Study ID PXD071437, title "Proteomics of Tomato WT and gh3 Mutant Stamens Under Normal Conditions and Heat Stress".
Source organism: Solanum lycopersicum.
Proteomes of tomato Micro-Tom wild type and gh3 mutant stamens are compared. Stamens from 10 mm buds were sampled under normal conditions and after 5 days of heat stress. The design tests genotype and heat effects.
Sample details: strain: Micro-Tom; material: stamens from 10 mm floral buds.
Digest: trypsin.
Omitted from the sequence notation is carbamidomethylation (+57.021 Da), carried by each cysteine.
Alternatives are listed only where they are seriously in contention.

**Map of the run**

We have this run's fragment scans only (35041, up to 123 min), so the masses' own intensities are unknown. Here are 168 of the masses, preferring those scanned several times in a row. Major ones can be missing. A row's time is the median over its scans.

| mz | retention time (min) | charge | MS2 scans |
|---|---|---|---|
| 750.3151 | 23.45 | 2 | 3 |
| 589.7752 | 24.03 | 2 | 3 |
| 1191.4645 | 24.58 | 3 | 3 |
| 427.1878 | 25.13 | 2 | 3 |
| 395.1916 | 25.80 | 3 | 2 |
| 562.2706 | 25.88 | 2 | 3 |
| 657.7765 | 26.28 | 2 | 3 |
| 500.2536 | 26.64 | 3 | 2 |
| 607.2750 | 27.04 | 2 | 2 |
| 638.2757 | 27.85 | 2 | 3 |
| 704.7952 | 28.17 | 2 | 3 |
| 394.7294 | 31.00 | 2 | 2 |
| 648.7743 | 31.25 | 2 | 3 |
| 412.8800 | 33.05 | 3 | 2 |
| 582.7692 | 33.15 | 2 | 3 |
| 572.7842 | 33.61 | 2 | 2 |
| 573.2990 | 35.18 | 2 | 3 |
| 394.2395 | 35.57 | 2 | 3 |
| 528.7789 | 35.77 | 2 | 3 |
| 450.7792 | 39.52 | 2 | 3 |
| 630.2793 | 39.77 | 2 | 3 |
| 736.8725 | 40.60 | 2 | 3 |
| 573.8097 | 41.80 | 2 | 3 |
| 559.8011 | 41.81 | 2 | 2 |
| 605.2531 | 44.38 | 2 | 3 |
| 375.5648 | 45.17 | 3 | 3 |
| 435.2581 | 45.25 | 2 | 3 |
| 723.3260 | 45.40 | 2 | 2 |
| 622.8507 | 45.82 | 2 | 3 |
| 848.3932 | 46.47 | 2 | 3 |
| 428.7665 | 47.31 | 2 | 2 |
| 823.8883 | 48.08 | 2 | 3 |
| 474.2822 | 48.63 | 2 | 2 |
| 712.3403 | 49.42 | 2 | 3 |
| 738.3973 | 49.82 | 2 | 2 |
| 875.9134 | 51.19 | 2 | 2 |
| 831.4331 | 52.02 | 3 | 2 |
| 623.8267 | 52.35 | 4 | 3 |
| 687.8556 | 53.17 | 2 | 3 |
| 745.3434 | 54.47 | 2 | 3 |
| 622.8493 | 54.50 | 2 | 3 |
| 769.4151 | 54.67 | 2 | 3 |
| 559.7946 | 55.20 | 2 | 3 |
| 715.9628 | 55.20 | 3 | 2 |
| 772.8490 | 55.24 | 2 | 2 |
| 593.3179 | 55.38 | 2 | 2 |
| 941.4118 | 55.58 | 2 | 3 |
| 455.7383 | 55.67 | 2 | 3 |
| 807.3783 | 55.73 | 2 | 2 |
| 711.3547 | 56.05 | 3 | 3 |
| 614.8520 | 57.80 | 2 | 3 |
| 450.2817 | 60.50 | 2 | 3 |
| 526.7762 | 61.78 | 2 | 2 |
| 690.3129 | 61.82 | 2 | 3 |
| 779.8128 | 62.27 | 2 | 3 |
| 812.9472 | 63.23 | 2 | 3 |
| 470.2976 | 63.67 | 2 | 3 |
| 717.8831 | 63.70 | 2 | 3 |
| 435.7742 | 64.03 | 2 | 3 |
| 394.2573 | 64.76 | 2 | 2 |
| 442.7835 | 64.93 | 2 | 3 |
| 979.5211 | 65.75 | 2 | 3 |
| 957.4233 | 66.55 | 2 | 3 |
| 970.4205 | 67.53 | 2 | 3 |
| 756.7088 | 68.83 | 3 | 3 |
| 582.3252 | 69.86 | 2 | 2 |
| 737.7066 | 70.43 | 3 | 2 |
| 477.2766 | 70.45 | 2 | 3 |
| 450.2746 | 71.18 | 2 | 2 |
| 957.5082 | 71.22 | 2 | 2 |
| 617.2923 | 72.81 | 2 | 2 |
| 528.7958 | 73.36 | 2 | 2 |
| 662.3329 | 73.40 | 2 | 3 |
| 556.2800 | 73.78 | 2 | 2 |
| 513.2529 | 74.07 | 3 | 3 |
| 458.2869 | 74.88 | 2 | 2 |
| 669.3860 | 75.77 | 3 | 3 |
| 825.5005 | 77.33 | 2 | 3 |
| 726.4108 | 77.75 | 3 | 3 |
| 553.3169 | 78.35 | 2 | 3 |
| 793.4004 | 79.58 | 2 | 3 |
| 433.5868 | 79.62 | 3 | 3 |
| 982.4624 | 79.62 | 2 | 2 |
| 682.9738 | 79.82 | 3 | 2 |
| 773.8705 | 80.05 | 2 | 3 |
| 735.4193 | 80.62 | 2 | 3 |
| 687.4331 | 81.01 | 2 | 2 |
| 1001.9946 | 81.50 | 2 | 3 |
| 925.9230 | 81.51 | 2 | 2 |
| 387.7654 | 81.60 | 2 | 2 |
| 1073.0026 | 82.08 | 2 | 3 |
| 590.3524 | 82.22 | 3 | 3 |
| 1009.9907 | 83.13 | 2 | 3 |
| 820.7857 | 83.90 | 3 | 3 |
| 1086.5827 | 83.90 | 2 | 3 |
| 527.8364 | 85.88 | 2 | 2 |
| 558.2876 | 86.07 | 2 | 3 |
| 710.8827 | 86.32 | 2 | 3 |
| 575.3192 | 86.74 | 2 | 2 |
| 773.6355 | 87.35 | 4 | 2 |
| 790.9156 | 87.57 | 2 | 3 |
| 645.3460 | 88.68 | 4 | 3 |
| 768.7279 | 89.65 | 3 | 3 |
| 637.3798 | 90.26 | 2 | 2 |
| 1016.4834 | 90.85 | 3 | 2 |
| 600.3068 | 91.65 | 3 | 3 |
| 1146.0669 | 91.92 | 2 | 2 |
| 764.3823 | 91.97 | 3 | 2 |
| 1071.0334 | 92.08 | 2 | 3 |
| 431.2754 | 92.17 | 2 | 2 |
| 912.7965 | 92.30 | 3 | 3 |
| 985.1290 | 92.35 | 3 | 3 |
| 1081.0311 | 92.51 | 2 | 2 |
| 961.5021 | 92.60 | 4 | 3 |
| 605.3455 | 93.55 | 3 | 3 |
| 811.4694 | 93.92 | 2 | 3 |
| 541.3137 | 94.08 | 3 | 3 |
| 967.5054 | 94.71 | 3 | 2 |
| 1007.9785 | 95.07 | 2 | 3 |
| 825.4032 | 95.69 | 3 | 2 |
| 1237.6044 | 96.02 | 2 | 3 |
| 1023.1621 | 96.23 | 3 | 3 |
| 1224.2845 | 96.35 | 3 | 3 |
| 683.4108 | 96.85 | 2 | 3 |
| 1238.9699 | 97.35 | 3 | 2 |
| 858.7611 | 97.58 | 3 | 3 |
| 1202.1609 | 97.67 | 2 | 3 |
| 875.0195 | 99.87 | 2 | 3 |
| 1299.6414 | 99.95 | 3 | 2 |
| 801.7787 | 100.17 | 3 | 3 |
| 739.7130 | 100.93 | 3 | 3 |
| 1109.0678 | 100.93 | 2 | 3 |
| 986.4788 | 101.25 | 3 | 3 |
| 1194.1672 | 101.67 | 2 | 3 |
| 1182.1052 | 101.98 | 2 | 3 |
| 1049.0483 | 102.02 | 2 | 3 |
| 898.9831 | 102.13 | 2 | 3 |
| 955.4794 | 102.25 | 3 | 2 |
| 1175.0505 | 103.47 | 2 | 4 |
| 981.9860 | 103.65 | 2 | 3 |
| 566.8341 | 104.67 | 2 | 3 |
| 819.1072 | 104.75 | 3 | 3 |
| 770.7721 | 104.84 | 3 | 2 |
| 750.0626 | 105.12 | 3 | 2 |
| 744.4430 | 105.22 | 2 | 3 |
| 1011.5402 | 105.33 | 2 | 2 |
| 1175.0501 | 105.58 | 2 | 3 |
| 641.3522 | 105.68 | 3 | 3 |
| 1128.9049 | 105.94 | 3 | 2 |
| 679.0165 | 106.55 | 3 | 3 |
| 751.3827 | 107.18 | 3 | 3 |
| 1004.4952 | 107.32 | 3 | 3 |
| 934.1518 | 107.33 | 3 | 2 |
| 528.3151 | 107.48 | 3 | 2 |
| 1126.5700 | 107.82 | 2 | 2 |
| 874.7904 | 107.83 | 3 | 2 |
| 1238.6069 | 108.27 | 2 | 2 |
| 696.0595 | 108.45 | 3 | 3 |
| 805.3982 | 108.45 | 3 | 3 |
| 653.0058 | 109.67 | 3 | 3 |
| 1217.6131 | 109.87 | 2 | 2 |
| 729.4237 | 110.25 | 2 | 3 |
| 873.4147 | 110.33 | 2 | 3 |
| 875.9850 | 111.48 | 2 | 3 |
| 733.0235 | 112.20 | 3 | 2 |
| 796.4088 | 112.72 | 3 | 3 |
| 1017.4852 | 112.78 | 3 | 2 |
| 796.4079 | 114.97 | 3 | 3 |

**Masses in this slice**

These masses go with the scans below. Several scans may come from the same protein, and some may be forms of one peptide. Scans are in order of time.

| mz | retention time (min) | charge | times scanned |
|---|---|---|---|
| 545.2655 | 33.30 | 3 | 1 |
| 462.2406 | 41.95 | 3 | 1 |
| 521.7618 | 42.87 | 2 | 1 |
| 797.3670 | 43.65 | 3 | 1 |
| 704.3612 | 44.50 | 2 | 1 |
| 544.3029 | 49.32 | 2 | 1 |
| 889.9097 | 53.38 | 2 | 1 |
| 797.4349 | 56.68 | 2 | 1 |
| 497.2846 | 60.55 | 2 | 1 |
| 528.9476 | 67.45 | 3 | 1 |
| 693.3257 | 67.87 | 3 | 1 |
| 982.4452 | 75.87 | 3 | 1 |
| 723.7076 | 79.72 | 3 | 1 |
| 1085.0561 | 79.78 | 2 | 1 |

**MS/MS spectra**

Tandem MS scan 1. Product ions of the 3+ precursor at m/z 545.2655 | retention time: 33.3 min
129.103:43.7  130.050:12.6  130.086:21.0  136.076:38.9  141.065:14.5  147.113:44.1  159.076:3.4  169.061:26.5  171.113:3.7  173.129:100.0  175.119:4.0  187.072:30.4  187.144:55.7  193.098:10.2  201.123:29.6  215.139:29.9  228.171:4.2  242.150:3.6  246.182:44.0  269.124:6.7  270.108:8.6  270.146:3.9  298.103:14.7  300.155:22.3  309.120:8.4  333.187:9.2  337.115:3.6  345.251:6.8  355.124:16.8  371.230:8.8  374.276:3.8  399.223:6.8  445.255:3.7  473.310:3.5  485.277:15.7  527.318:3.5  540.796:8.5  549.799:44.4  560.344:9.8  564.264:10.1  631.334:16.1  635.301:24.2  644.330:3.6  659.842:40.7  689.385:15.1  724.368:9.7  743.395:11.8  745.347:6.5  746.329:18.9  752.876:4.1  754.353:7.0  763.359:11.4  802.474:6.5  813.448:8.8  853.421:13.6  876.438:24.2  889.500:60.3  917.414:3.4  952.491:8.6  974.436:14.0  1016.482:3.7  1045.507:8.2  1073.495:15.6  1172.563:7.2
Proposed peptides:
1) EGEGYERPNEGAVVK | 99%
Source protein: peptidylprolyl isomerase (A0A3Q7H1L0)
Ion assignments: y1-H2O+ = 129.103 | y1-NH3+ = 130.086 | immonium Y = 136.076 | y1+ = 147.113 | a2+ = 159.076 | b2-H2O+ = 169.061 | internal AV = 171.113 | y3++ = 173.129 | b2+ = 187.072 | y2-H2O+ = 228.171 | y2+ = 246.182 | b3-H2O+ = 298.103 | y3+ = 345.251 | b4-H2O+ = 355.124 | y5+ = 473.310 | y9++ = 485.277 | y10-H2O++ = 540.796 | y10++ = 549.799 | y11++ = 631.334 | y12++ = 659.842 | y13++ = 724.368 | y14++ = 752.876 | y8+ = 813.448
Probable second peptide in the scan: TLLQASDQSK (2+, m/z 545.79): b2+ = 215.139 | b5+ = 527.318 | y5+ = 564.264 | y6+ = 635.301 | y7+ = 763.359 | y8+ = 876.438

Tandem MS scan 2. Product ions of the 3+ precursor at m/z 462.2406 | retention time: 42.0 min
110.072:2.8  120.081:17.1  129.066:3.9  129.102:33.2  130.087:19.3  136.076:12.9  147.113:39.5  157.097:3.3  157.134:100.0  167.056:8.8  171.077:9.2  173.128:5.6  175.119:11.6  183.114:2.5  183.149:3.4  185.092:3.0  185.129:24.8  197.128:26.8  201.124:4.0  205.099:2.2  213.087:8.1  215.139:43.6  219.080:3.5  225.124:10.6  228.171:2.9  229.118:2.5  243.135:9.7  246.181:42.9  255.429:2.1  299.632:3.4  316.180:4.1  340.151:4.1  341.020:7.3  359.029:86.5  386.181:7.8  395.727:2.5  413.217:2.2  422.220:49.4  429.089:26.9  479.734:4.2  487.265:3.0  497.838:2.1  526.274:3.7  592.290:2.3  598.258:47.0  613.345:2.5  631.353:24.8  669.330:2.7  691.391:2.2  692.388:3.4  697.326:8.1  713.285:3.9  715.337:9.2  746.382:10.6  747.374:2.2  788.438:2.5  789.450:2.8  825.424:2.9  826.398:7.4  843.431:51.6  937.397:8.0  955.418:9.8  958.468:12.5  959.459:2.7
Proposed peptides:
1) ALEIDPDNRDVK | 99%
Source protein: peptidylprolyl isomerase (A0A3Q7H1L0)
Ion assignments: y1-H2O+ = 129.102 | y1-NH3+ = 130.087 | y1+ = 147.113 | a2+ = 157.134 | internal DP-CO = 185.092 | b2+ = 185.129 | internal ID-CO = 201.124 | internal DP = 213.087 | internal LE-CO = 215.139 | internal LE-H2O = 225.124 | y2-H2O+ = 228.171 | internal ID = 229.118 | internal LE = 243.135 | y2+ = 246.181 | y5++ = 316.180 | internal DNR = 386.181 | y7-H2O++ = 413.217 | y7++ = 422.220 | y8++ = 479.734 | internal PDNRD = 598.258 | y5-H2O+ = 613.345 | y5+ = 631.353 | internal PDNRDV = 697.326 | y6+ = 746.382 | y7-H2O+ = 825.424 | y7-NH3+ = 826.398 | y7+ = 843.431 | y8+ = 958.468

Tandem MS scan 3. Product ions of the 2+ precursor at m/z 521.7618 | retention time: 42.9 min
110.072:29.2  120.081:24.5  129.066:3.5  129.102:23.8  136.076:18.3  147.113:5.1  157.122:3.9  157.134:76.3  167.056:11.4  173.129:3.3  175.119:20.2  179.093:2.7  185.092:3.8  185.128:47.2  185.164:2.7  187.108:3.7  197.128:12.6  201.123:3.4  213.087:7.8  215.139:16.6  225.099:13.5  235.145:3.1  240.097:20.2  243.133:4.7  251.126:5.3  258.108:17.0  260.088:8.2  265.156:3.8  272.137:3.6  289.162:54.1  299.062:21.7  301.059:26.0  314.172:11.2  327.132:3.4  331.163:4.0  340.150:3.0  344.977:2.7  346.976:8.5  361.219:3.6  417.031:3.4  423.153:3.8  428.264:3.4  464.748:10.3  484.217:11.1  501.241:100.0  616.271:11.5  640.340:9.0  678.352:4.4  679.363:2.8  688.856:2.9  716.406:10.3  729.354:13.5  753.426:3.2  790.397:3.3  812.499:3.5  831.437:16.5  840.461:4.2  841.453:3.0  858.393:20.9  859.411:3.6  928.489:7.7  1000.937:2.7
Against scan 2, the neutral mass is about 342.19 Da lighter. Recurring here: that scan's b2+. Moved by the same mass, divided by the ion's charge: scan 2's y5+ to 289.162 (y2+ here), y7+ to 501.241 (y4+ here), y7++ to 251.126 (y4++ here), y8+ to 616.271 (y5+ here).
Proposed peptides:
1) ALEIDPDNR | 99%
Source protein: peptidylprolyl isomerase (A0A3Q7H1L0)
Ion assignments: a2+ = 157.134 | y1+ = 175.119 | internal DP-CO = 185.092 | b2+ = 185.128 | internal DP = 213.087 | internal LE-CO = 215.139 | internal LE = 243.133 | y4++ = 251.126 | y2-NH3+ = 272.137 | y2+ = 289.162 | b3+ = 314.172 | internal PDN = 327.132 | y4-NH3+ = 484.217 | y4+ = 501.241 | y5+ = 616.271 | y6+ = 729.354 | y7+ = 858.393

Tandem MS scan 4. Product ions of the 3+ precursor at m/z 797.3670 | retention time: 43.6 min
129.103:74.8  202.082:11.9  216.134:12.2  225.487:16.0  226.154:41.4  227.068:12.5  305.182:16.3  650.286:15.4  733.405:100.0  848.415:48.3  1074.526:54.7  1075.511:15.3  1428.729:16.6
Proposed peptides:
1) QDSSNSANSAPKEPEPMSIDSKA | 60%
Source protein: peptidylprolyl isomerase (A0A3Q7H1L0), if the peptide is right
Ion assignments: b2-NH3+ = 227.068 | y3+ = 305.182 | b13-NH3++ = 650.286 | y8+ = 848.415 | y10+ = 1074.526 | y13+ = 1428.729

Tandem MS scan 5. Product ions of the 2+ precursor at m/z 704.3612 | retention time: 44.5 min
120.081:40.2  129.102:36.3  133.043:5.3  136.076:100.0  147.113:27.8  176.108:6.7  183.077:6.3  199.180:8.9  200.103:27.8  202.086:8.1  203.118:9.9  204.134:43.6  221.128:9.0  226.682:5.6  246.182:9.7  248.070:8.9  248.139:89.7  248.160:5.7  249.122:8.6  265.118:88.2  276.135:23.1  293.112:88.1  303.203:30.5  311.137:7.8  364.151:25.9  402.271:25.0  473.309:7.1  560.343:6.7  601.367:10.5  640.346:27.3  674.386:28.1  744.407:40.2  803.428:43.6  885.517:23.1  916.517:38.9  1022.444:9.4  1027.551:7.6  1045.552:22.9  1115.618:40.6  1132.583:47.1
Proposed peptides:
1) YEAQLENGTVVGK | 99%
Source protein: peptidylprolyl isomerase (A0A3Q7H1L0)
Ion assignments: y1-H2O+ = 129.102 | immonium Y = 136.076 | y1+ = 147.113 | internal AQ = 200.103 | y2+ = 204.134 | a2+ = 265.118 | b2+ = 293.112 | y3+ = 303.203 | b3+ = 364.151 | y4+ = 402.271 | y6+ = 560.343 | y7+ = 674.386 | y8+ = 803.428 | y9+ = 916.517 | y10-NH3+ = 1027.551 | y11+ = 1115.618

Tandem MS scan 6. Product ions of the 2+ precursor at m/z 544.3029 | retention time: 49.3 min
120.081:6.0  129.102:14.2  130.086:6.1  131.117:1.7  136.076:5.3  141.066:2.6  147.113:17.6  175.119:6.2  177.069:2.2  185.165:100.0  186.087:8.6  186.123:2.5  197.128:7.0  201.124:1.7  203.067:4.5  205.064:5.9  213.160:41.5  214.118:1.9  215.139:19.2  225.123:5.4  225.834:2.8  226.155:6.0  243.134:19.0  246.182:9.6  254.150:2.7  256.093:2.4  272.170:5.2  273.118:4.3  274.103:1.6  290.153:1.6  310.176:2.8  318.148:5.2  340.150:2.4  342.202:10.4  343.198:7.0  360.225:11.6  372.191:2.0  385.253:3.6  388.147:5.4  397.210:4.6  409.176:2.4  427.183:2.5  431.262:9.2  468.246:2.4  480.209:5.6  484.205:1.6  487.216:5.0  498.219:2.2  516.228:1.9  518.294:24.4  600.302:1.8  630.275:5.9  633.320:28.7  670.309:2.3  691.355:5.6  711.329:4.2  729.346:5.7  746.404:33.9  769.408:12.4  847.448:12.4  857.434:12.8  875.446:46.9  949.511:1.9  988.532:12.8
Proposed peptides:
1) VLELDSANVK | 99%
Source protein: peptidylprolyl isomerase (A0A3Q7H1L0)
Ion assignments: y1-H2O+ = 129.102 | y1-NH3+ = 130.086 | y1+ = 147.113 | a2+ = 185.165 | internal AN = 186.087 | internal NV-CO = 186.123 | internal DS = 203.067 | b2+ = 213.160 | internal NV = 214.118 | internal LE-CO = 215.139 | internal LE-H2O = 225.123 | internal LE = 243.134 | y2+ = 246.182 | internal DSA-H2O = 256.093 | internal SAN = 273.118 | internal DSA = 274.103 | b3+ = 342.202 | y3-NH3+ = 343.198 | y3+ = 360.225 | internal SANV = 372.191 | internal DSAN = 388.147 | y4+ = 431.262 | y5+ = 518.294 | y6+ = 633.320 | y7+ = 746.404 | y8-H2O+ = 857.434 | y8+ = 875.446 | y9+ = 988.532

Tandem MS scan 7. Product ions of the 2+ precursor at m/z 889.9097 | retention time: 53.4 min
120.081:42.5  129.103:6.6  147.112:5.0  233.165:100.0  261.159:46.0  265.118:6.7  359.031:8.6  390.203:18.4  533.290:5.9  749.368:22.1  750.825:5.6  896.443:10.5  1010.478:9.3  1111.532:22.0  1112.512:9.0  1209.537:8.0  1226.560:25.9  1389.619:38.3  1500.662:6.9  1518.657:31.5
Proposed peptides:
1) FIEYDTNFSEEEKK | 99%
Source protein: peptidylprolyl isomerase (A0A3Q7H1L0)
Ion assignments: immonium F = 120.081 | y1-H2O+ = 129.103 | y1+ = 147.112 | a2+ = 233.165 | b2+ = 261.159 | b3+ = 390.203 | y4+ = 533.290 | y6+ = 749.368 | y12-H2O++ = 750.825 | y7+ = 896.443 | y8+ = 1010.478 | y9+ = 1111.532 | y10-NH3+ = 1209.537 | y10+ = 1226.560 | y11+ = 1389.619 | y12-H2O+ = 1500.662 | y12+ = 1518.657

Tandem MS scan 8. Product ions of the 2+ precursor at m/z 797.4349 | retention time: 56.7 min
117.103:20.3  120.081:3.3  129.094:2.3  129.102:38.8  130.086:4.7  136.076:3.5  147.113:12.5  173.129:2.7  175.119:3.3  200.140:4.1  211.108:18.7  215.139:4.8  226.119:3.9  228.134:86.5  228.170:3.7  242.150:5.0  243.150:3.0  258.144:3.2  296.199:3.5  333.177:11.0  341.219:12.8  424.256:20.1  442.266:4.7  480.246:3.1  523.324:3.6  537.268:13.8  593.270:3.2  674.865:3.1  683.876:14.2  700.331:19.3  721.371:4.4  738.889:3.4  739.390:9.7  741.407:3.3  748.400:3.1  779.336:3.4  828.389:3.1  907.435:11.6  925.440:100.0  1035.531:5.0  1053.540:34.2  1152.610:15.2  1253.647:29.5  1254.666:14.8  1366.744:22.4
Proposed peptides:
1) VQLTVKPQYGFGEK | 99%
Source protein: peptidylprolyl isomerase (A0A3Q7H1L0)
Ion assignments: immonium F = 120.081 | y1-H2O+ = 129.102 | y1-NH3+ = 130.086 | immonium Y = 136.076 | y1+ = 147.113 | a2+ = 200.140 | b2-NH3+ = 211.108 | internal LT = 215.139 | internal PQ = 226.119 | b2+ = 228.134 | internal VK = 228.170 | internal QL = 242.150 | y2-H2O+ = 258.144 | y3+ = 333.177 | b3+ = 341.219 | b4-H2O+ = 424.256 | b4+ = 442.266 | y4+ = 480.246 | b5-H2O+ = 523.324 | y5+ = 537.268 | internal PQYGF = 593.270 | y12-H2O++ = 674.865 | y12++ = 683.876 | y6+ = 700.331 | y13-H2O++ = 738.889 | y13-NH3++ = 739.390 | y7+ = 828.389 | y8-H2O+ = 907.435 | y8+ = 925.440 | y9-H2O+ = 1035.531 | y9+ = 1053.540 | y10+ = 1152.610 | y11+ = 1253.647 | y12+ = 1366.744

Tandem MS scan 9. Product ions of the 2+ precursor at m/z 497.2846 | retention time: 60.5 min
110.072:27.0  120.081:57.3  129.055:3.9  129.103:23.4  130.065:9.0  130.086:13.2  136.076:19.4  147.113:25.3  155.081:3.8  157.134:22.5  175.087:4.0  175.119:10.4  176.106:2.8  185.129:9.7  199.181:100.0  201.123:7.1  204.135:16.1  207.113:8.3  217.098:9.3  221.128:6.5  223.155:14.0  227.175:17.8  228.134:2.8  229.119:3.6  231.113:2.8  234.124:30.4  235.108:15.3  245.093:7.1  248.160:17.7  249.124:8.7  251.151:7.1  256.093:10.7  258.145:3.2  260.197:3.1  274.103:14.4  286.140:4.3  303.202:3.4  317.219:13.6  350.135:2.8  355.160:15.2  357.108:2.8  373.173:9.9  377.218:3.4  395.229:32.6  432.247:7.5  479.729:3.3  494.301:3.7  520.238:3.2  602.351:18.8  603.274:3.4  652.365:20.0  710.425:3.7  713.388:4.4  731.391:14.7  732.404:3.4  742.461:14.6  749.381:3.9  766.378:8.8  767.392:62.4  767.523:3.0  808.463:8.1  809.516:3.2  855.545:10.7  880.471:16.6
Proposed peptides:
1) LLDGTVFTK | 99%
Source protein: peptidylprolyl isomerase (A0A3Q7H1L0)
Ion assignments: immonium F = 120.081 | y1-H2O+ = 129.103 | y1-NH3+ = 130.086 | y1+ = 147.113 | a2+ = 199.181 | internal TV = 201.123 | internal FT-CO = 221.128 | b2+ = 227.175 | internal LD = 229.119 | internal FT-H2O = 231.113 | y2+ = 248.160 | internal FT = 249.124 | internal DGT-H2O = 256.093 | internal GTV = 258.145 | internal DGT = 274.103 | internal LDG = 286.140 | internal DGTV = 373.173 | y3-H2O+ = 377.218 | y3+ = 395.229 | y4+ = 494.301 | y6+ = 652.365 | y7-H2O+ = 749.381 | y7+ = 767.392 | y8+ = 880.471

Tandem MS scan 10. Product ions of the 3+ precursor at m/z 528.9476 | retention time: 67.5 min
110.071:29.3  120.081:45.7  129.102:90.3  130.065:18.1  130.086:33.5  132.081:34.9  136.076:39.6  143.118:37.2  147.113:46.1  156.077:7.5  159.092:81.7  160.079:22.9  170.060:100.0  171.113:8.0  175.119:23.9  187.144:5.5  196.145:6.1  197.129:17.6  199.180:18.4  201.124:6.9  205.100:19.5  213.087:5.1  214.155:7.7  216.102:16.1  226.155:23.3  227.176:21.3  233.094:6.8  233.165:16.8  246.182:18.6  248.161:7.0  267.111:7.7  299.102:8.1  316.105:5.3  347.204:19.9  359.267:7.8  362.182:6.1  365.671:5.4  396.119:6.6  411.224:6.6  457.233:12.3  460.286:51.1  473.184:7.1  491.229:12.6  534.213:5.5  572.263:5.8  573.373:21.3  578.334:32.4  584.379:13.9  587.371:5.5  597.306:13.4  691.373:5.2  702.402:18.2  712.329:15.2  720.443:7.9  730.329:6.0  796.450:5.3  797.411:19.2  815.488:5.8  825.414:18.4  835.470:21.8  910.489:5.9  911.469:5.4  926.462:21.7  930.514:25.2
Proposed peptides:
1) WENPKDLDEVLVK | 99%
Source protein: peptidylprolyl isomerase (A0A3Q7H1L0)
Ion assignments: y1-H2O+ = 129.102 | y1-NH3+ = 130.086 | y1+ = 147.113 | immonium W = 159.092 | y2+ = 246.182 | y3+ = 359.267 | internal LDEV = 457.233 | y10++ = 578.334 | y5+ = 587.371 | y6+ = 702.402 | y7+ = 815.488 | y8+ = 930.514
Probable second peptide in the scan: QIHEIKDFLLTAR (3+, m/z 528.64): y1+ = 175.119 | y3+ = 347.204 | y4+ = 460.286 | y5+ = 573.373 | y6+ = 720.443 | y7+ = 835.470

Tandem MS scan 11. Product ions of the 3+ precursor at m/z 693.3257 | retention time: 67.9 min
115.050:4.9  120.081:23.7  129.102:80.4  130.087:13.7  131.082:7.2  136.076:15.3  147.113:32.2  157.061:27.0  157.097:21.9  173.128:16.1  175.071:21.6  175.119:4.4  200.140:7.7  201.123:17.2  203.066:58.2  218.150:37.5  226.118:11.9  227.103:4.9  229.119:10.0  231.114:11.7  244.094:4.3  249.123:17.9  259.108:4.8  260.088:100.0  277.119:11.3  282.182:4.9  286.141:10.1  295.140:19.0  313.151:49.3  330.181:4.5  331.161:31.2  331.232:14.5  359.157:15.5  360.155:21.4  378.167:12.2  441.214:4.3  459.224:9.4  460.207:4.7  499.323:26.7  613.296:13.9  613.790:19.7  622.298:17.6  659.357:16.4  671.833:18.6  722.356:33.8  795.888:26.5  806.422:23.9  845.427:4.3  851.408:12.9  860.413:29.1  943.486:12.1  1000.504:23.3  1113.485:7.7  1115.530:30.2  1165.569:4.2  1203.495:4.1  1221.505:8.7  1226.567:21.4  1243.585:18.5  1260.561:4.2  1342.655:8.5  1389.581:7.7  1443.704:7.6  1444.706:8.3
Proposed peptides:
1) SDGVEFTVQDGHFCPALAK | 99%
Source protein: peptidylprolyl isomerase (A0A3Q7H1L0)
Ion assignments: immonium F = 120.081 | y1-H2O+ = 129.102 | y1-NH3+ = 130.087 | y1+ = 147.113 | internal GV = 157.097 | a2+ = 175.071 | y2-H2O+ = 200.140 | y2-NH3+ = 201.123 | b2+ = 203.066 | y2+ = 218.150 | internal VE = 229.119 | internal FT-H2O = 231.114 | internal QD = 244.094 | internal FT = 249.123 | internal EF-H2O = 259.108 | b3+ = 260.088 | internal EF = 277.119 | internal PAL = 282.182 | internal GVE = 286.141 | y6++ = 330.181 | a4+ = 331.161 | y3+ = 331.232 | b4+ = 359.157 | internal EFT-H2O = 360.155 | internal EFT = 378.167 | y5+ = 499.323 | y11-H2O++ = 613.296 | y11-NH3++ = 613.790 | y11++ = 622.298 | y6+ = 659.357 | y12++ = 671.833 | y13++ = 722.356 | y14++ = 795.888 | y7+ = 806.422 | y15-H2O++ = 851.408 | y15++ = 860.413 | y8+ = 943.486 | y9+ = 1000.504 | y10+ = 1115.530 | y11-NH3+ = 1226.567 | y11+ = 1243.585 | y12+ = 1342.655 | y13+ = 1443.704 | y13+ isotope = 1444.706

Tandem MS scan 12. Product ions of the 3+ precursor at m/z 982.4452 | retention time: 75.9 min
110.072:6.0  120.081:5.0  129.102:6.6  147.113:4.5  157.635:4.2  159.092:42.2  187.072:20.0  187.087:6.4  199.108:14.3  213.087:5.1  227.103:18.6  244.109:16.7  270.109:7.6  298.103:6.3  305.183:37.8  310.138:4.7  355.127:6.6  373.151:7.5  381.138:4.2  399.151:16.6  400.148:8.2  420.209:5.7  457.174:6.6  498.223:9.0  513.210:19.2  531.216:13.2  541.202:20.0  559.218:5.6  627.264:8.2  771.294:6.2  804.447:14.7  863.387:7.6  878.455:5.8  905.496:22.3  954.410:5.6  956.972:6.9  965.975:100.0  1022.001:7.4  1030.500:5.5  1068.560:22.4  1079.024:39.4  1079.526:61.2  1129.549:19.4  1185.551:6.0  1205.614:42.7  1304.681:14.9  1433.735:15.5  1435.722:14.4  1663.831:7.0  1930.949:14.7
Proposed peptides:
1) EGEGWETPEPGDEVEVHYTGTLLDGTK | 99%
Source protein: peptidylprolyl isomerase (A0A3Q7H1L0)
Ion assignments: immonium H = 110.072 | y1-H2O+ = 129.102 | y1+ = 147.113 | immonium W = 159.092 | b2+ = 187.072 | internal TP = 199.108 | internal PE = 227.103 | internal GW = 244.109 | internal PGD = 270.109 | b3-H2O+ = 298.103 | y3+ = 305.183 | b4-H2O+ = 355.127 | internal EGW = 373.151 | internal EPGD = 399.151 | y4+ = 420.209 | internal PGDEV = 498.223 | b5-H2O+ = 541.202 | b5+ = 559.218 | internal PGDEVE = 627.264 | b7-H2O+ = 771.294 | y8+ = 804.447 | y9+ = 905.496 | y18-H2O++ = 956.972 | y18++ = 965.975 | y19++ = 1030.500 | y10+ = 1068.560 | y20++ = 1079.024 | y20++ isotope = 1079.526 | y21++ = 1129.549 | y22-NH3++ = 1185.551 | y11+ = 1205.614 | y12+ = 1304.681 | y13+ = 1433.735 | y18+ = 1930.949

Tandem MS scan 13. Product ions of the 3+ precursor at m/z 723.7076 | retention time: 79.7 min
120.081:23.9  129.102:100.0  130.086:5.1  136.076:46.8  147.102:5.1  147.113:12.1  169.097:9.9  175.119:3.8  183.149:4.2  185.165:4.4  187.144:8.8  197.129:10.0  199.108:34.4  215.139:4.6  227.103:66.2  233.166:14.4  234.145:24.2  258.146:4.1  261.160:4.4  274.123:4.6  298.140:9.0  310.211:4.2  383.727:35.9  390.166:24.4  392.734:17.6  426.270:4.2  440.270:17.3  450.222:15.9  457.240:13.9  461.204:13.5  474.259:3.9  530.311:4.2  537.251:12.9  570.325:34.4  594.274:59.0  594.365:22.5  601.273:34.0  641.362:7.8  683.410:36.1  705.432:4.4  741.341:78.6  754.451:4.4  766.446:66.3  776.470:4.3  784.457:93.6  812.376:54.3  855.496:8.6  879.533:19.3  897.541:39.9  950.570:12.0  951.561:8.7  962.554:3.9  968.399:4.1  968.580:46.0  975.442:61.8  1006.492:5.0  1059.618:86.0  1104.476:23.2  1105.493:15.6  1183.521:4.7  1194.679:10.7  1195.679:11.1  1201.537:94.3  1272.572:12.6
Proposed peptides:
1) KGEAALLTIAPEYAFGSSESK | 99%
Source protein: peptidylprolyl isomerase (A0A3Q7H1L0)
Ion assignments: immonium F = 120.081 | y1-H2O+ = 129.102 | y1-NH3+ = 130.086 | immonium Y = 136.076 | y1+ = 147.113 | b2-NH3+ = 169.097 | internal LT-CO = 187.144 | internal LT-H2O = 197.129 | internal PE-CO = 199.108 | internal LT = 215.139 | internal PE = 227.103 | y2+ = 234.145 | b3-NH3+ = 298.140 | b8-H2O++ = 383.727 | internal PEY = 390.166 | b8++ = 392.734 | b9-H2O++ = 440.270 | y4+ = 450.222 | b5+ = 457.240 | internal APEY = 461.204 | y5+ = 537.251 | b6+ = 570.325 | y6+ = 594.274 | y11++ = 601.273 | b7+ = 683.410 | y7+ = 741.341 | b8-H2O+ = 766.446 | b8+ = 784.457 | y8+ = 812.376 | b9-H2O+ = 879.533 | b9+ = 897.541 | b10-H2O+ = 950.570 | b10+ = 968.580 | y9+ = 975.442 | y10+ = 1104.476 | y11-H2O+ = 1183.521 | b12+ = 1194.679 | b12+ isotope = 1195.679 | y11+ = 1201.537 | y12+ = 1272.572

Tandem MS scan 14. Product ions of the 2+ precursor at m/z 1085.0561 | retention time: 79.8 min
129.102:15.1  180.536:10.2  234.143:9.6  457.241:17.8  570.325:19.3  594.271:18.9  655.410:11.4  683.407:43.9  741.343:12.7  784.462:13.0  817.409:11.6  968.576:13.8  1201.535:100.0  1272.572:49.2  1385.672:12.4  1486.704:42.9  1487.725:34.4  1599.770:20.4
The same neutral mass as scan 13, in a different charge state and at about the same time. Recurring here: scan 13's b7+, b8+, b10+, y2+, y6+, y7+, y11+ and y12+.
Proposed peptides:
1) KGEAALLTIAPEYAFGSSESK | 90%
Source protein: peptidylprolyl isomerase (A0A3Q7H1L0)
Ion assignments: y1-H2O+ = 129.102 | y2+ = 234.143 | b5+ = 457.241 | b6+ = 570.325 | y6+ = 594.271 | a7+ = 655.410 | b7+ = 683.407 | y7+ = 741.343 | b8+ = 784.462 | b10+ = 968.576 | y11+ = 1201.535 | y12+ = 1272.572 | y13+ = 1385.672 | y14+ = 1486.704 | y15+ = 1599.770

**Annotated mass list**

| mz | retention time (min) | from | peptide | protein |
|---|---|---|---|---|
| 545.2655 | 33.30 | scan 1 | EGEGYERPNEGAVVK | peptidylprolyl isomerase (A0A3Q7H1L0) |
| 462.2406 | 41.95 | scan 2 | ALEIDPDNRDVK | peptidylprolyl isomerase (A0A3Q7H1L0) |
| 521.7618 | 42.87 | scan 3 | ALEIDPDNR | peptidylprolyl isomerase (A0A3Q7H1L0) |
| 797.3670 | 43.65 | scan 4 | QDSSNSANSAPKEPEPMSIDSKA (uncertain) | peptidylprolyl isomerase (A0A3Q7H1L0), if the peptide is right |
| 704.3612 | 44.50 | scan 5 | YEAQLENGTVVGK | peptidylprolyl isomerase (A0A3Q7H1L0) |
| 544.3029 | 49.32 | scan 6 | VLELDSANVK | peptidylprolyl isomerase (A0A3Q7H1L0) |
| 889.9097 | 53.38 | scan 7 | FIEYDTNFSEEEKK | peptidylprolyl isomerase (A0A3Q7H1L0) |
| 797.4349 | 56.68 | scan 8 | VQLTVKPQYGFGEK | peptidylprolyl isomerase (A0A3Q7H1L0) |
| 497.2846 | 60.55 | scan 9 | LLDGTVFTK | peptidylprolyl isomerase (A0A3Q7H1L0) |
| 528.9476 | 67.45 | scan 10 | WENPKDLDEVLVK | peptidylprolyl isomerase (A0A3Q7H1L0) |
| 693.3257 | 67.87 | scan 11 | SDGVEFTVQDGHFCPALAK | peptidylprolyl isomerase (A0A3Q7H1L0) |
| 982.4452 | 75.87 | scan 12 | EGEGWETPEPGDEVEVHYTGTLLDGTK | peptidylprolyl isomerase (A0A3Q7H1L0) |
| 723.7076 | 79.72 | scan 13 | KGEAALLTIAPEYAFGSSESK | peptidylprolyl isomerase (A0A3Q7H1L0) |
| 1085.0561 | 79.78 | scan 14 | KGEAALLTIAPEYAFGSSESK | peptidylprolyl isomerase (A0A3Q7H1L0) |

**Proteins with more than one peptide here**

- Scans 1, 2, 3, 5, 6, 7, 8, 9, 10, 11, 12, 13 and 14: 12 peptides of peptidylprolyl isomerase (A0A3Q7H1L0). These scans cover residues 46-72, 187-231, 242-255, 300-314, 321-329, 363-383, 451-464, 497-506 and 531-542 of its 595 residues. Scan 4 may belong here too.